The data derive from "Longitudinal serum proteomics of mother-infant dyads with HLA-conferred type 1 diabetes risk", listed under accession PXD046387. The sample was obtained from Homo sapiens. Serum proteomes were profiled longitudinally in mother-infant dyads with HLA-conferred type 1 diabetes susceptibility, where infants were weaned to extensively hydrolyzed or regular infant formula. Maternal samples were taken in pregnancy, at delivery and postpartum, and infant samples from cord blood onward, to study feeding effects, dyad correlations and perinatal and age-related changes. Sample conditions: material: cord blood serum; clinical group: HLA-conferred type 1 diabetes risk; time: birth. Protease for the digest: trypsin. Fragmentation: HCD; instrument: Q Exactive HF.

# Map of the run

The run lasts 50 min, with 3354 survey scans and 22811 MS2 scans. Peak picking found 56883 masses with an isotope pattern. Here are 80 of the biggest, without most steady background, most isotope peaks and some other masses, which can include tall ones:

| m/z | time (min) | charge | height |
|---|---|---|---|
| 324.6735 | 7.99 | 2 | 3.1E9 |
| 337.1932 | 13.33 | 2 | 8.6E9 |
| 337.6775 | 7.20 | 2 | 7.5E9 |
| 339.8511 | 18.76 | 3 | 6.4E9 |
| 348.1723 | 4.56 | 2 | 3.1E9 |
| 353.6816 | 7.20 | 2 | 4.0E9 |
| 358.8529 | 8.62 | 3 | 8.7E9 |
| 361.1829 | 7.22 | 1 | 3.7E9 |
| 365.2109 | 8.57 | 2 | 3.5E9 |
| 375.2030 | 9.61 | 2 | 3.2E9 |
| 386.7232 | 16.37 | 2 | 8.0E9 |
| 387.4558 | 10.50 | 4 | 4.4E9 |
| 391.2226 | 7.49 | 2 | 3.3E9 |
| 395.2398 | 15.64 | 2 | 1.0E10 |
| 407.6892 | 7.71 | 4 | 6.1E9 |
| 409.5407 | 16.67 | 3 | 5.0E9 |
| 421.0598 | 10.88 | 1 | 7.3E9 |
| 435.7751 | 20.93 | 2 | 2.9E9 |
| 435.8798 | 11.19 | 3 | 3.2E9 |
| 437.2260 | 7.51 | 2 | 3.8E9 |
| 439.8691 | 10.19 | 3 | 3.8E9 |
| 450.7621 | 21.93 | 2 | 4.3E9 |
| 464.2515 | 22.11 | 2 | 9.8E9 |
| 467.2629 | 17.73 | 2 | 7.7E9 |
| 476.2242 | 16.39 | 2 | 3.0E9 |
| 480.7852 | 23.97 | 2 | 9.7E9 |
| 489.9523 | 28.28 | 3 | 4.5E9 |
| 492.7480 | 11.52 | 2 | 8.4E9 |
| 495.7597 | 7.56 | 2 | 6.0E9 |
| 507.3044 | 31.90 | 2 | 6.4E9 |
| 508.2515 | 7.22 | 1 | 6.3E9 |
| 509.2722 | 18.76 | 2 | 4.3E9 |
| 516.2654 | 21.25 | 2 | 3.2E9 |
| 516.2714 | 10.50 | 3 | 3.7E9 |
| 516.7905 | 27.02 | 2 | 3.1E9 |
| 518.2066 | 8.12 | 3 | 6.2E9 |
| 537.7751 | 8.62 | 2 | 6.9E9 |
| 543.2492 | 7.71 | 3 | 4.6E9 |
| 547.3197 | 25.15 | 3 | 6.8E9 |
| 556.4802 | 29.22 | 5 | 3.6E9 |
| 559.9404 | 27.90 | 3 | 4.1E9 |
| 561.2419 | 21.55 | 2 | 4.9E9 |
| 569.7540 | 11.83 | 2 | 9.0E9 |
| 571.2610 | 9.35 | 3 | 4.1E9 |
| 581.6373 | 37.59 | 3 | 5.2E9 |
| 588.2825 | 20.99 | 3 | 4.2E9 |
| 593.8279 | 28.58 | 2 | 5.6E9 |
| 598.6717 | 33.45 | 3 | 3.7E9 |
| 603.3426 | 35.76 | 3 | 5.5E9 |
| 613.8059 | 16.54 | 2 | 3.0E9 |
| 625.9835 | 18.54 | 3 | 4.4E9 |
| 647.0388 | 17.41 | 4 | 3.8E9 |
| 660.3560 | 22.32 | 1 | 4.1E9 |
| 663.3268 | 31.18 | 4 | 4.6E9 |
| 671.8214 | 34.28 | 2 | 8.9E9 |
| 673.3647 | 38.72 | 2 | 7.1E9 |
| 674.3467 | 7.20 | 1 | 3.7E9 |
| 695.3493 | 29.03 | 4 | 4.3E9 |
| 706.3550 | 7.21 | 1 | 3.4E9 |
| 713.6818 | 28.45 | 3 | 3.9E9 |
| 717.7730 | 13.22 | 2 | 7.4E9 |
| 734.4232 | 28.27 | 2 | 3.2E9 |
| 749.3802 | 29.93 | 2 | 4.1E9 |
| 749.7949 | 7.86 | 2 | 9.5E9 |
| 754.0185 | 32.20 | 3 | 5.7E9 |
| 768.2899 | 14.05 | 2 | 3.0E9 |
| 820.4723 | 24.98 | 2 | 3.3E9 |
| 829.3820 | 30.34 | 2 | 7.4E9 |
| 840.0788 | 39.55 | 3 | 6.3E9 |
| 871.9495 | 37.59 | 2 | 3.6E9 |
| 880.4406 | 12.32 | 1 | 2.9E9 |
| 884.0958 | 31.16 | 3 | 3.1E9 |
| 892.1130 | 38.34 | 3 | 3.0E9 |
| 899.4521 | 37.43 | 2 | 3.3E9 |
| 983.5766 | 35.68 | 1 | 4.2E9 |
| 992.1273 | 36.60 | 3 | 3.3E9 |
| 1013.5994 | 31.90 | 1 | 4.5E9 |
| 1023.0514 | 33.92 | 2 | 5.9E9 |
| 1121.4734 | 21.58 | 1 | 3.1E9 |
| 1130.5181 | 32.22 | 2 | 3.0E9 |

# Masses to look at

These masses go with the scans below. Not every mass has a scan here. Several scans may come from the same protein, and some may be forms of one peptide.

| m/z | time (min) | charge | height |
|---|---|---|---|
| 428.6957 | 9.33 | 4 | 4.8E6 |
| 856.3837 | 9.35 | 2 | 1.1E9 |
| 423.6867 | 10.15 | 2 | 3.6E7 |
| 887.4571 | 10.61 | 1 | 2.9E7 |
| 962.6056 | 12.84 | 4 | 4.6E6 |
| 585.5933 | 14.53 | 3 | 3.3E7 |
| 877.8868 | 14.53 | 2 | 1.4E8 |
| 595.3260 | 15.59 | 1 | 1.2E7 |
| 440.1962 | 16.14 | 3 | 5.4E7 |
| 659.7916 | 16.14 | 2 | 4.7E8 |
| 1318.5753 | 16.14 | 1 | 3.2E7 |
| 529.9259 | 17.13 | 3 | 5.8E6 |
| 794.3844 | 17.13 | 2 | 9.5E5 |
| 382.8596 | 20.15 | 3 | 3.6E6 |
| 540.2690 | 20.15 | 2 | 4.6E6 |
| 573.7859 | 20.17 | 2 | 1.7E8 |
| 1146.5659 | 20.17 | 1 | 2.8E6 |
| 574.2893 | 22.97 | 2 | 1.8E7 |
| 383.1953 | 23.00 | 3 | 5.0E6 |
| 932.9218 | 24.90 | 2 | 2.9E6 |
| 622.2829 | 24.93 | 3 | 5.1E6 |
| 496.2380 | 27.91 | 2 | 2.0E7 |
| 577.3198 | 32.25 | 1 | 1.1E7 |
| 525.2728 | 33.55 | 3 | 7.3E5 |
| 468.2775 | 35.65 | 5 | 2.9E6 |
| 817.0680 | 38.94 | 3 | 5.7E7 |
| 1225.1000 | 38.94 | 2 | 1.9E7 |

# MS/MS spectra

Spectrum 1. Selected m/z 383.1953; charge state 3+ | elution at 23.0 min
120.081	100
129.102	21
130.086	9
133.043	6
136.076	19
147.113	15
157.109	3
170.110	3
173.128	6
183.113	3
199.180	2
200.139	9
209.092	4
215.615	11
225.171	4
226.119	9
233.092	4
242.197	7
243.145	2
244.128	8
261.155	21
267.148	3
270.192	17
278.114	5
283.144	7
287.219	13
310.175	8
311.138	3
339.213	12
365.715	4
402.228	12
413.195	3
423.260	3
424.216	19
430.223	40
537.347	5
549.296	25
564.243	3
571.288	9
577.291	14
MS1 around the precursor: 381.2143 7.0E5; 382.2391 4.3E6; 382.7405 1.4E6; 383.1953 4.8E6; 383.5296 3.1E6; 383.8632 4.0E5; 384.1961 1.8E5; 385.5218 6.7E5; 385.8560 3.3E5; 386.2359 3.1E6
Peak identities: {"y1": 147.113, "y2": 261.155, "y3": 424.216, "y4": 571.288, "b2": 270.192, "b3": 430.223, "b3^2": 215.615, "b4": 577.291, "y1-18": 129.102, "y1-17": 130.086, "y2-18": 243.145, "y2-17": 244.128, "b3-17": 413.195, "a2": 242.197, "a3": 402.228, "a4": 549.296, "YN internal": 278.114, "FY-28 internal": 283.144, "FY internal": 311.138, "imm. F": 120.081, "imm. C(cam)": 133.043, "imm. Y": 136.076}
Interpretation: RLC[+57.0215]FFYNK (confidence 0.99)
Protein: Afamin (AFM, P43652)

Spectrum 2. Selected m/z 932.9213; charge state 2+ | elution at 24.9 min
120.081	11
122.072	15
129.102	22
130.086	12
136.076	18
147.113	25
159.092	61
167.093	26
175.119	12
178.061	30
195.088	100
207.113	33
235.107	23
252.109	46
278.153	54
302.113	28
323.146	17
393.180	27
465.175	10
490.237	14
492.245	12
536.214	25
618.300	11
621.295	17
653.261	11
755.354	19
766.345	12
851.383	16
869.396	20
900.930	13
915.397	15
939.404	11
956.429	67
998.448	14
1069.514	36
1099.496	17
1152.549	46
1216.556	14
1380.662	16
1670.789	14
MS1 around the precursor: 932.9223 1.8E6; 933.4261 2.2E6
Peak identities: {"y1": 147.113, "y2": 278.153, "y3": 393.180, "y4": 492.245, "y5": 621.295, "y7": 851.383, "y8": 998.448, "y9": 1099.496, "b2": 195.088, "b3": 252.109, "b4": 323.146, "b7": 653.261, "b8": 766.345, "y1-18": 129.102, "y1-17": 130.086, "a2": 167.093, "imm. F": 120.081}
Interpretation: GHGATNDLTFTEEVDMK (confidence 0.99)
Protein: Inter-alpha-trypsin inhibitor heavy chain H3 (ITIH3, Q06033)

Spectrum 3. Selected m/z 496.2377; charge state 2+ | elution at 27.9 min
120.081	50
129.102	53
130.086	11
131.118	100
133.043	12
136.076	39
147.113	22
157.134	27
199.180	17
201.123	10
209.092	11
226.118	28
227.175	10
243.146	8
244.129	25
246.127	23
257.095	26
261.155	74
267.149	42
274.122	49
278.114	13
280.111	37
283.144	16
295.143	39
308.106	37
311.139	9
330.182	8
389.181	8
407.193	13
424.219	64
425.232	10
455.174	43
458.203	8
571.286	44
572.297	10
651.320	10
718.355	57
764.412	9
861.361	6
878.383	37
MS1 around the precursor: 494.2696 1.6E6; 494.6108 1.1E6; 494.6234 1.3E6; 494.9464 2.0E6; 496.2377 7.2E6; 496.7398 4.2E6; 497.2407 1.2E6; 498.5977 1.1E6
Compared with scan 1, this peptide measures about 156.10 Da lighter. Recurring here: that scan's y1, y2, y3 and y4. Shifted by that mass: scan 1's b3 to 274.122 (b2 here).
Peak identities: {"y1": 147.113, "y2": 261.155, "y3": 424.219, "y4": 571.286, "y5": 718.355, "y6": 878.383, "b2": 274.122, "y1-18": 129.102, "y1-17": 130.086, "y2-18": 243.146, "y2-17": 244.129, "y3-17": 407.193, "y6-17": 861.361, "a2": 246.127, "FF-28 internal": 267.149, "YN internal": 278.114, "C[+57.0215]F-28 internal": 280.111, "FY-28 internal": 283.144, "FF internal": 295.143, "C[+57.0215]F internal": 308.106, "FY internal": 311.139, "C[+57.0215]FF internal": 455.174, "FFY internal": 458.203, "imm. F": 120.081, "imm. C(cam)": 133.043, "imm. Y": 136.076}
Interpretation: LC[+57.0215]FFYNK (confidence 0.99)
Protein: Afamin (AFM, P43652)

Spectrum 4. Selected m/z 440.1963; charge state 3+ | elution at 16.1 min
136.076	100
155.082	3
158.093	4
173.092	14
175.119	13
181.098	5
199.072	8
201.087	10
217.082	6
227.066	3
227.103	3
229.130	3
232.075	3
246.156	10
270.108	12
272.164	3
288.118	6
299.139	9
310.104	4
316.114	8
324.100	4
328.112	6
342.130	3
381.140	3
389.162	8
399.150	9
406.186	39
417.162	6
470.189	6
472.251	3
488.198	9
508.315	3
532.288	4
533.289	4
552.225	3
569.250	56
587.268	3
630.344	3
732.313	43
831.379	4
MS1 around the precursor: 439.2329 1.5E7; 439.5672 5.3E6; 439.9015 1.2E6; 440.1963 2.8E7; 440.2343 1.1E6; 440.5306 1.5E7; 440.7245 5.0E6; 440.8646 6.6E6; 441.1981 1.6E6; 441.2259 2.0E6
Peak identities: {"y1": 175.119, "y2": 246.156, "y3": 406.186, "y4": 569.250, "y5": 732.313, "y6": 831.379, "b2": 201.087, "b3": 316.114, "b4": 417.162, "b5": 488.198, "b6": 587.268, "y1-17": 158.093, "y2-17": 229.130, "y3-17": 389.162, "y4-17": 552.225, "b4-18": 399.150, "b5-18": 470.189, "a2": 173.092, "a3": 288.118, "DT-18 internal": 199.072, "DT internal": 217.082, "C[+57.0215]A internal": 232.075, "YC[+57.0215] internal": 324.100, "imm. Y": 136.076}
Interpretation: AEDTAVYYC[+57.0215]AR (confidence 0.99)
Protein: Immunoglobulin alpha-2 heavy chain (P0DOX2) (or a close relative)

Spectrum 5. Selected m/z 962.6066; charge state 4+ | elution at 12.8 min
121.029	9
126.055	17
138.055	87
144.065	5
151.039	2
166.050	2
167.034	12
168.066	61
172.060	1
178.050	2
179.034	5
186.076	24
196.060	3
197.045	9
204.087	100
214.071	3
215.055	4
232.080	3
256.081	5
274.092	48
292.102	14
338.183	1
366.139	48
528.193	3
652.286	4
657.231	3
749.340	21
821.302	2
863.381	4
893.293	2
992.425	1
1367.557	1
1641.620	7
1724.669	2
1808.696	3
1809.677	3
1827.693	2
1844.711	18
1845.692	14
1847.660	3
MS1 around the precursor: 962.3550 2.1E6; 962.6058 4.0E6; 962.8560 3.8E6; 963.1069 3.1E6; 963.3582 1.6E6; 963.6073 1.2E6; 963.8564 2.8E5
Peak identities: {"y2": 338.183, "y5": 652.286, "y6": 749.340, "y7": 863.381, "y8": 992.425, "y11": 1367.557, "b7": 893.293, "HexNAc fragment oxonium": 138.055, "HexNAc fragment oxonium": 144.065, "HexNAc-2H2O oxonium": 168.066, "HexNAc-H2O oxonium": 186.076, "HexNAc oxonium": 204.087, "NeuAc-H2O oxonium": 274.092, "NeuAc oxonium": 292.102, "HexHexNAc oxonium": 366.139, "Hex2HexNAc oxonium": 528.193, "HexHexNAcNeuAc oxonium": 657.231, "Y0": 1641.620, "Y1": 1844.711}
Interpretation: N[+2204.7724]C[+57.0215]C[+57.0215]NTENPPGC[+57.0215]YR isolated at M+1 (confidence 0.90)
Protein: Afamin (AFM, P43652)

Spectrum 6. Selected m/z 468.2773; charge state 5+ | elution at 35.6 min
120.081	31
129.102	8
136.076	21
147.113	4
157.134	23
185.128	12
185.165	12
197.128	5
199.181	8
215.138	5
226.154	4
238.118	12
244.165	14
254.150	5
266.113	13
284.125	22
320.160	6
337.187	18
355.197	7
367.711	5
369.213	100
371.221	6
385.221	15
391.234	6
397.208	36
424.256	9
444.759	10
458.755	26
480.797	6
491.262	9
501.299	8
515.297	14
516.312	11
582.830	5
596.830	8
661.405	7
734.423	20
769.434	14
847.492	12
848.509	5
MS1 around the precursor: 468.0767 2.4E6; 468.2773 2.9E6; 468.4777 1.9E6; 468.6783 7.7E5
Peak identities: {"y1": 147.113, "y2": 244.165, "y3": 391.234, "y6": 734.423, "y6^2": 367.711, "y7^2": 424.256, "y8^2": 480.797, "y9^2": 516.312, "b7": 769.434, "b7^2": 385.221, "b8^2": 458.755, "b9^2": 515.297, "b10^2": 596.830, "y1-18": 129.102, "y2-18": 226.154, "SQKF internal": 491.262, "imm. F": 120.081, "imm. Y": 136.076}
Interpretation: FGTKVVHFIYIAILSQKFPK isolated at M+1 (confidence 0.99)
Protein: Afamin (AFM, P43652)

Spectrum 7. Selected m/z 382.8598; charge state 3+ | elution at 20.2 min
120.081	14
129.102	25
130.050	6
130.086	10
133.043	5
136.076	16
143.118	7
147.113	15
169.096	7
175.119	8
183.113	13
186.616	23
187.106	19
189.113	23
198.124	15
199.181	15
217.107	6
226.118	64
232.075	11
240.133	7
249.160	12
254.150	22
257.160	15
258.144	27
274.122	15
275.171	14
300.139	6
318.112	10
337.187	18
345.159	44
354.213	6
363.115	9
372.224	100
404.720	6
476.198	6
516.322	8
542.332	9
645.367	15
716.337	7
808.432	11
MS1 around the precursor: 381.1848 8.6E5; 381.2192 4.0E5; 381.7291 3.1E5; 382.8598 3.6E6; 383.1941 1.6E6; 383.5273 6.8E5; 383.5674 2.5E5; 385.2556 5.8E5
Peak identities: {"y1": 147.113, "y2": 275.171, "y3": 372.224, "y3^2": 186.616, "y5": 542.332, "b2": 274.122, "b3": 345.159, "b4": 476.198, "y1-18": 129.102, "y1-17": 130.086, "y2-18": 257.160, "y2-17": 258.144, "y3-18": 354.213, "MEG internal": 318.112, "C[+57.0215]AM internal": 363.115, "imm. C(cam)": 133.043}
Interpretation: IC[+57.0215]AMEGLPQK (confidence 0.99)
Protein: Afamin (AFM, P43652)

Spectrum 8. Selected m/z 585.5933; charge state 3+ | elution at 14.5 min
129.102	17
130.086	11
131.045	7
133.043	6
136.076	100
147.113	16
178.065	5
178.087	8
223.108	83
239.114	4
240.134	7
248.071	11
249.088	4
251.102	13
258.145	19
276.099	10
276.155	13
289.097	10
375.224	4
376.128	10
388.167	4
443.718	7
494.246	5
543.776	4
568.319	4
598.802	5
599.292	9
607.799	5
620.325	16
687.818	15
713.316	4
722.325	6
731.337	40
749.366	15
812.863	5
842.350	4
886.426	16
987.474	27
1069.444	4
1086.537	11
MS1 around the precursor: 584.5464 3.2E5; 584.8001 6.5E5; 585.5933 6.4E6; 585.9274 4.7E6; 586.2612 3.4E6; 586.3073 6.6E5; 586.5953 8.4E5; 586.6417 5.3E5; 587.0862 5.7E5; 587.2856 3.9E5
Peak identities: {"y1": 147.113, "y2": 276.155, "y3": 375.224, "y6": 620.325, "y7": 749.366, "y8": 886.426, "y8^2": 443.718, "y9": 987.474, "y9^2": 494.246, "y10": 1086.537, "y10^2": 543.776, "y11^2": 607.799, "y12^2": 687.818, "y13^2": 731.337, "y14^2": 812.863, "b1": 131.045, "y1-18": 129.102, "y1-17": 130.086, "y2-18": 258.145, "y11-18^2": 598.802, "y11-17^2": 599.292, "y13-18^2": 722.325, "b2-18": 276.099, "YS-28 internal": 223.108, "TH internal": 239.114, "SC[+57.0215] internal": 248.071, "YS internal": 251.102, "C[+57.0215]Q internal": 289.097, "SC[+57.0215]Q internal": 376.128, "C[+57.0215]QV internal": 388.167, "imm. C(cam)": 133.043, "imm. Y": 136.076}
Interpretation: [+43.0058]-SYSC[+57.0215]QVTHEGSTVEK (confidence 0.85)
Protein: Immunoglobulin lambda-1 light chain (P0DOX8) (or a close relative)

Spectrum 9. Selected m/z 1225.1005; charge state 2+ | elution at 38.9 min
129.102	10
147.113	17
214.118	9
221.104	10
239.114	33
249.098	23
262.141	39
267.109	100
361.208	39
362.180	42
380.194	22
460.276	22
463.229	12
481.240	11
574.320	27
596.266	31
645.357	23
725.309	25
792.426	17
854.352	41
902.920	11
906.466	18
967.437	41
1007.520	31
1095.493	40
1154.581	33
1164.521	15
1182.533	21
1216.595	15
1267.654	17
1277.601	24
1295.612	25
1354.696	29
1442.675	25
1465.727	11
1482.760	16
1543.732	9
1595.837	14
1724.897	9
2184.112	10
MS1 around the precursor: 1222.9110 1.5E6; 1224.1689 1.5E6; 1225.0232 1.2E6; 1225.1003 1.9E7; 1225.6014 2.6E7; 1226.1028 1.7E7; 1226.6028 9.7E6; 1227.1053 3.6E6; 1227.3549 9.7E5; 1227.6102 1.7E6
Peak identities: {"y1": 147.113, "y2": 262.141, "y3": 361.208, "y4": 460.276, "y5": 574.320, "y6": 645.357, "y7": 792.426, "y8": 906.466, "y9": 1007.520, "y10": 1154.581, "y11": 1267.654, "y12": 1354.696, "y13": 1482.760, "y14": 1595.837, "y15": 1724.897, "b2": 267.109, "b3": 380.194, "b4": 481.240, "b5": 596.266, "b6": 725.309, "b7": 854.352, "b8": 967.437, "b9": 1095.493, "b10": 1182.533, "b11": 1295.612, "b12": 1442.675, "b13": 1543.732, "b15^2": 902.920, "y1-18": 129.102, "y13-17": 1465.727, "b2-18": 249.098, "b3-18": 362.180, "b4-18": 463.229, "b10-18": 1164.521, "b11-18": 1277.601, "a2": 239.114, "precursor-17^2": 1216.595, "NV internal": 214.118}
Interpretation: HELTDEELQSLFTNFANVVDK (confidence 0.99)
Protein: Afamin (AFM, P43652)

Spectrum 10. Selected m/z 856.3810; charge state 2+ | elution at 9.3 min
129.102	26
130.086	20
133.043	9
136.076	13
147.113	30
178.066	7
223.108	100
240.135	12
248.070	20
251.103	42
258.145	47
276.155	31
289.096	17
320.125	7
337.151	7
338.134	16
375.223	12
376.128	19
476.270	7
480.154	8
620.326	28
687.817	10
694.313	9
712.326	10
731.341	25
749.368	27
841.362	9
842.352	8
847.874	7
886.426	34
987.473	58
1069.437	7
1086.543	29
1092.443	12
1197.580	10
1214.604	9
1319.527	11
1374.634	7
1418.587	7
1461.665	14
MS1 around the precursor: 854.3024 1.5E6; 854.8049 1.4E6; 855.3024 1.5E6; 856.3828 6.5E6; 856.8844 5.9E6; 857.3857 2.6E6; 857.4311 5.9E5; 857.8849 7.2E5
Against scan 8, the neutral mass is about 43.01 Da lighter. The peaks in common include that scan's y3, y6, y7, y8, y9, y10, y12^2 and y13^2.
Peak identities: {"y1": 147.113, "y2": 276.155, "y3": 375.223, "y4": 476.270, "y6": 620.326, "y7": 749.368, "y8": 886.426, "y9": 987.473, "y10": 1086.543, "y11": 1214.604, "y12": 1374.634, "y12^2": 687.817, "y13": 1461.665, "y13^2": 731.341, "b2": 251.103, "b3": 338.134, "b9": 1092.443, "y1-18": 129.102, "y1-17": 130.086, "y2-18": 258.145, "y11-17": 1197.580, "b3-18": 320.125, "b4-18": 480.154, "b12-18": 1319.527, "a2": 223.108, "precursor-17^2": 847.874, "SC[+57.0215] internal": 248.070, "C[+57.0215]Q internal": 289.096, "SC[+57.0215]Q internal": 376.128, "imm. C(cam)": 133.043, "imm. Y": 136.076}
Interpretation: SYSC[+57.0215]QVTHEGSTVEK (confidence 0.99)
Protein: Immunoglobulin lambda-1 light chain (P0DOX8) (or a close relative)

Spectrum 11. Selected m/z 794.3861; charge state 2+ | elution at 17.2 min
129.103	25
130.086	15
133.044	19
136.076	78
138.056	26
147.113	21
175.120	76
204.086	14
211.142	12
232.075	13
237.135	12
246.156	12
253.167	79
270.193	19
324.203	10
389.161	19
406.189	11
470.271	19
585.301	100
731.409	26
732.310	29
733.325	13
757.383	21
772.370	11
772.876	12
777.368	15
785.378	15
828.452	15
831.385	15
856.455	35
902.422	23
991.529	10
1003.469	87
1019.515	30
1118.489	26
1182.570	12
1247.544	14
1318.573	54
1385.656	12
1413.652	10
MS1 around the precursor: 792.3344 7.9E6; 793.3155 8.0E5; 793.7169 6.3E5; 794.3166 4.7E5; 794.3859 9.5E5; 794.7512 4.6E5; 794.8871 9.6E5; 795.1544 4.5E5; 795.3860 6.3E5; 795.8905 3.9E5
Compared with scan 4, this peptide measures about 269.19 Da heavier. The peaks in common include scan 4's y1, y2, y3, y5 and y6. Shifted by that mass: that scan's b2 to 470.271 (b4 here), b3 to 585.301 (b5 here), b5 to 757.383 (b7 here), b6 to 856.455 (b8 here).
Peak identities: {"y1": 175.120, "y2": 246.156, "y3": 406.189, "y5": 732.310, "y6": 831.385, "y7": 902.422, "y8": 1003.469, "y9": 1118.489, "y10": 1247.544, "y11": 1318.573, "b2": 270.193, "b4": 470.271, "b5": 585.301, "b7": 757.383, "b8": 856.455, "b9": 1019.515, "b10": 1182.570, "b12": 1413.652, "y3-17": 389.161, "b2-17": 253.167, "b3-17": 324.203, "a9": 991.529, "a12": 1385.656, "precursor-18^2": 785.378, "C[+57.0215]A internal": 232.075, "imm. C(cam)": 133.044, "imm. Y": 136.076}
Interpretation: LRAEDTAVYYC[+57.0215]AR (confidence 0.99)
Protein: Immunoglobulin alpha-2 heavy chain (P0DOX2) (or a close relative)

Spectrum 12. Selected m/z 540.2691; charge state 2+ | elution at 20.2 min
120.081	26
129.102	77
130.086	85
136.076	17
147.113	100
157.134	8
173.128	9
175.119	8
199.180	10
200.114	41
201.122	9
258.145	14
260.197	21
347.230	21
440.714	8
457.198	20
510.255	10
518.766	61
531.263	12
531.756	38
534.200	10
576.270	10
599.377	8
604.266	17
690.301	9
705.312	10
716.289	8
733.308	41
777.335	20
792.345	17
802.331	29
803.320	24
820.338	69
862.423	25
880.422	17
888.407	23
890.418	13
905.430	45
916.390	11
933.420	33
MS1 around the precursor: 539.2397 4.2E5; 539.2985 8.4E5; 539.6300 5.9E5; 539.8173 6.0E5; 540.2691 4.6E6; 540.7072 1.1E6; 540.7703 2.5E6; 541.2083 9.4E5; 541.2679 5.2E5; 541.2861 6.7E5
Peak identities: {"y1": 147.113, "y2": 260.197, "y3": 347.230, "y7": 880.422, "y7^2": 440.714, "b1": 200.114, "b3": 457.198, "b4": 604.266, "b5": 733.308, "b6": 820.338, "b7": 933.420, "y1-18": 129.102, "y1-17": 130.086, "b6-18": 802.331, "b6-17": 803.320, "b7-17": 916.390, "a4": 576.270, "a5": 705.312, "a6": 792.345, "a7": 905.430, "precursor-18^2": 531.263, "precursor-17^2": 531.756, "SL-28 internal": 173.128, "SL internal": 201.122, "PC[+57.0215]FE internal": 534.200, "imm. F": 120.081}
Interpretation: [+43.0058]-RPC[+57.0215]FESLK (confidence 0.90)
Protein: Afamin (AFM, P43652)

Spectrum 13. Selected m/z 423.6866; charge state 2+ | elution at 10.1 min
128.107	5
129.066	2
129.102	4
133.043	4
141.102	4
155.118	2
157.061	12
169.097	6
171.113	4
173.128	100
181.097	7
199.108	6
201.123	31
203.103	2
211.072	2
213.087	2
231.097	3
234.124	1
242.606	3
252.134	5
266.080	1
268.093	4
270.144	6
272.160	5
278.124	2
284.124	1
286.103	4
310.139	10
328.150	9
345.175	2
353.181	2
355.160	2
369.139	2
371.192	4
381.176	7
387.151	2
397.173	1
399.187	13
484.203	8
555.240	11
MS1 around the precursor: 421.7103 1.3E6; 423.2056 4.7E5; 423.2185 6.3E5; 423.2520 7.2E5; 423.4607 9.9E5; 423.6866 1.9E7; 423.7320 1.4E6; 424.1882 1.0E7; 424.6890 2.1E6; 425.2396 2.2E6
Peak identities: none made
Interpretation: unknown

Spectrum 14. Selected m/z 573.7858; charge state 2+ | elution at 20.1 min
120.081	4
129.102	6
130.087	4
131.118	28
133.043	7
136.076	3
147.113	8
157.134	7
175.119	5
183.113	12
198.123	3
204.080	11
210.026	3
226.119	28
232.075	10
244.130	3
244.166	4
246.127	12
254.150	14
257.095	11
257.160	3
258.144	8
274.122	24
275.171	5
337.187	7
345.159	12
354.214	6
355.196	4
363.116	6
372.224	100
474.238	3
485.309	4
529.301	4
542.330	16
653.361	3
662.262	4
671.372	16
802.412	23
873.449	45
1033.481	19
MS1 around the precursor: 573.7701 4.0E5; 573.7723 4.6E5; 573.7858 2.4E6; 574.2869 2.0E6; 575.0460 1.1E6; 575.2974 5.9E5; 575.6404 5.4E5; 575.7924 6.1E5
Same neutral mass as scan 7, in a different charge state and at about the same time. The peaks in common include that scan's b2, b3, y1, y2, y3 and y5.
Peak identities: {"y1": 147.113, "y2": 275.171, "y3": 372.224, "y4": 485.309, "y5": 542.330, "y6": 671.372, "y7": 802.412, "y8": 873.449, "y9": 1033.481, "b2": 274.122, "b3": 345.159, "b6": 662.262, "y1-18": 129.102, "y1-17": 130.087, "y2-18": 257.160, "y2-17": 258.144, "y3-18": 354.214, "y3-17": 355.196, "y6-18": 653.361, "a2": 246.127, "PQ-28 internal": 198.123, "C[+57.0215]A-28 internal": 204.080, "PQ internal": 226.119, "C[+57.0215]A internal": 232.075, "C[+57.0215]AM internal": 363.116, "imm. C(cam)": 133.043}
Interpretation: IC[+57.0215]AMEGLPQK (confidence 0.99)
Protein: Afamin (AFM, P43652)

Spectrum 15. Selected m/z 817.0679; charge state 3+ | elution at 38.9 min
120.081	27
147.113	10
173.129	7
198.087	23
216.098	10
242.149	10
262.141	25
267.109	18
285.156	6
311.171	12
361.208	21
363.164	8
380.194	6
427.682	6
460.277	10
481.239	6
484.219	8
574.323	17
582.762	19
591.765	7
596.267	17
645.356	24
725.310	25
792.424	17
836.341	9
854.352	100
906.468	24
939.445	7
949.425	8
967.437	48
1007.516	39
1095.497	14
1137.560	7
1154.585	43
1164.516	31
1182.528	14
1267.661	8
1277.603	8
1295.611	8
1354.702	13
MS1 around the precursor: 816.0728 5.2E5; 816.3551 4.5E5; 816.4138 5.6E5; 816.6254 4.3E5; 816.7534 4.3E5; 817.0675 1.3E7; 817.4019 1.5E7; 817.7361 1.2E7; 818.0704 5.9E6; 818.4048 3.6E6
Same neutral mass as scan 9, in a different charge state and at about the same time. The peaks in common include that scan's y5, y6, y7, y8, y9, y10, y11 and y12.
Peak identities: {"y1": 147.113, "y2": 262.141, "y3": 361.208, "y4": 460.277, "y5": 574.323, "y6": 645.356, "y7": 792.424, "y8": 906.468, "y9": 1007.516, "y10": 1154.585, "y11": 1267.661, "y12": 1354.702, "b2": 267.109, "b3": 380.194, "b4": 481.239, "b5": 596.267, "b6": 725.310, "b7": 854.352, "b7^2": 427.682, "b8": 967.437, "b8^2": 484.219, "b9": 1095.497, "b10": 1182.528, "b10^2": 591.765, "b11": 1295.611, "y10-17": 1137.560, "b7-18": 836.341, "b8-18": 949.425, "b10-18": 1164.516, "b10-18^2": 582.762, "b11-18": 1277.603, "a8": 939.445, "QS-18 internal": 198.087, "QS internal": 216.098, "LQ internal": 242.149, "ANV internal": 285.156, "FTN internal": 363.164, "imm. F": 120.081}
Interpretation: HELTDEELQSLFTNFANVVDK (confidence 0.99)
Protein: Afamin (AFM, P43652)

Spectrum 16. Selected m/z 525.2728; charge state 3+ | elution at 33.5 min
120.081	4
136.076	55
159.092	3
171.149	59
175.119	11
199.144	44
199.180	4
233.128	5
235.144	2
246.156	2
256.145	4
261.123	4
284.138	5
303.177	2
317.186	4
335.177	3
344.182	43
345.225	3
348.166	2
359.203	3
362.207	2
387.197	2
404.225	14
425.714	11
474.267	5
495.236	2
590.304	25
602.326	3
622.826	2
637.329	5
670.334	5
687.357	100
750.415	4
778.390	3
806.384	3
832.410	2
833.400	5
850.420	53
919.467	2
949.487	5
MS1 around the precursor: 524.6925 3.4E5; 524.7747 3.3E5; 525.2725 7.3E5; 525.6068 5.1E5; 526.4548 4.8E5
Peak identities: {"y1": 175.119, "y2": 246.156, "y3": 345.225, "y4": 474.267, "y5": 637.329, "y6": 750.415, "y10^2": 622.826, "b7-18": 806.384, "b8-18": 919.467, "imm. F": 120.081, "imm. Y": 136.076}
Interpretation: ESLLN[-17.0265]HFLYEVAR (confidence 0.70)
Protein: Afamin (AFM, P43652), if the peptide is right

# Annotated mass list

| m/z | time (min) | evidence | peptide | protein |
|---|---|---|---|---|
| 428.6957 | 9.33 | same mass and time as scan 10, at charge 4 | SYSC[+57.0215]QVTHEGSTVEK | Immunoglobulin lambda-1 light chain (P0DOX8) (or a close relative) |
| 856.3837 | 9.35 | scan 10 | SYSC[+57.0215]QVTHEGSTVEK | Immunoglobulin lambda-1 light chain (P0DOX8) (or a close relative) |
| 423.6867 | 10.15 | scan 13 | not assigned | - |
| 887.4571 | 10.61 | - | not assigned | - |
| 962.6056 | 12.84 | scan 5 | N[+2204.7724]C[+57.0215]C[+57.0215]NTENPPGC[+57.0215]YR isolated at M+1 | AFM |
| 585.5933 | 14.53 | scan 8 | [+43.0058]-SYSC[+57.0215]QVTHEGSTVEK | Immunoglobulin lambda-1 light chain (P0DOX8) (or a close relative) |
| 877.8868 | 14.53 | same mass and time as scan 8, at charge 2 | [+43.0058]-SYSC[+57.0215]QVTHEGSTVEK | Immunoglobulin lambda-1 light chain (P0DOX8) (or a close relative) |
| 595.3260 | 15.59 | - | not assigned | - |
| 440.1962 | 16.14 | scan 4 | AEDTAVYYC[+57.0215]AR | Immunoglobulin alpha-2 heavy chain (P0DOX2) (or a close relative) |
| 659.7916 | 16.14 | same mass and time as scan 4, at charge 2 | AEDTAVYYC[+57.0215]AR | Immunoglobulin alpha-2 heavy chain (P0DOX2) (or a close relative) |
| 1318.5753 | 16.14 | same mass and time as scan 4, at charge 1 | AEDTAVYYC[+57.0215]AR | Immunoglobulin alpha-2 heavy chain (P0DOX2) (or a close relative) |
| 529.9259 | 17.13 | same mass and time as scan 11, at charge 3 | LRAEDTAVYYC[+57.0215]AR | Immunoglobulin alpha-2 heavy chain (P0DOX2) (or a close relative) |
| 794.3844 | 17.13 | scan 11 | LRAEDTAVYYC[+57.0215]AR | Immunoglobulin alpha-2 heavy chain (P0DOX2) (or a close relative) |
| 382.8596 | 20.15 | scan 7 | IC[+57.0215]AMEGLPQK | AFM |
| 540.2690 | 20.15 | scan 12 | [+43.0058]-RPC[+57.0215]FESLK | AFM |
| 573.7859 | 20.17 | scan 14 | IC[+57.0215]AMEGLPQK | AFM |
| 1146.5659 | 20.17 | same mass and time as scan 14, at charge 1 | IC[+57.0215]AMEGLPQK | AFM |
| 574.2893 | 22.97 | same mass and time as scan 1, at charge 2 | RLC[+57.0215]FFYNK | AFM |
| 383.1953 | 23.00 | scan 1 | RLC[+57.0215]FFYNK | AFM |
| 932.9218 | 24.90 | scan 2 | GHGATNDLTFTEEVDMK | ITIH3 |
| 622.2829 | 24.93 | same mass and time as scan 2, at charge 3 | GHGATNDLTFTEEVDMK | ITIH3 |
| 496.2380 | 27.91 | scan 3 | LC[+57.0215]FFYNK | AFM |
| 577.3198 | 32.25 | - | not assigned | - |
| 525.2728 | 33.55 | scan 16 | ESLLN[-17.0265]HFLYEVAR (uncertain) | AFM, if the peptide is right |
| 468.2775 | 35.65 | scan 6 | FGTKVVHFIYIAILSQKFPK isolated at M+1 | AFM |
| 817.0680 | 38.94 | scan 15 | HELTDEELQSLFTNFANVVDK | AFM |
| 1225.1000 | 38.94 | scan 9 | HELTDEELQSLFTNFANVVDK | AFM |

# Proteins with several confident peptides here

- Scans 1, 3, 5, 6, 7, 9, 12, 14 and 15: 7 peptides of Afamin (AFM, P43652). These scans cover residues 98-107, 122-129, 230-249, 383-395, 507-514 and 559-579 of its 599 residues. Scan 16 may belong here too.
- Scans 4 and 11: 2 peptides of Immunoglobulin alpha-2 heavy chain (P0DOX2). These scans cover residues 85-97 of its 455 residues. Each could also come from a close relative.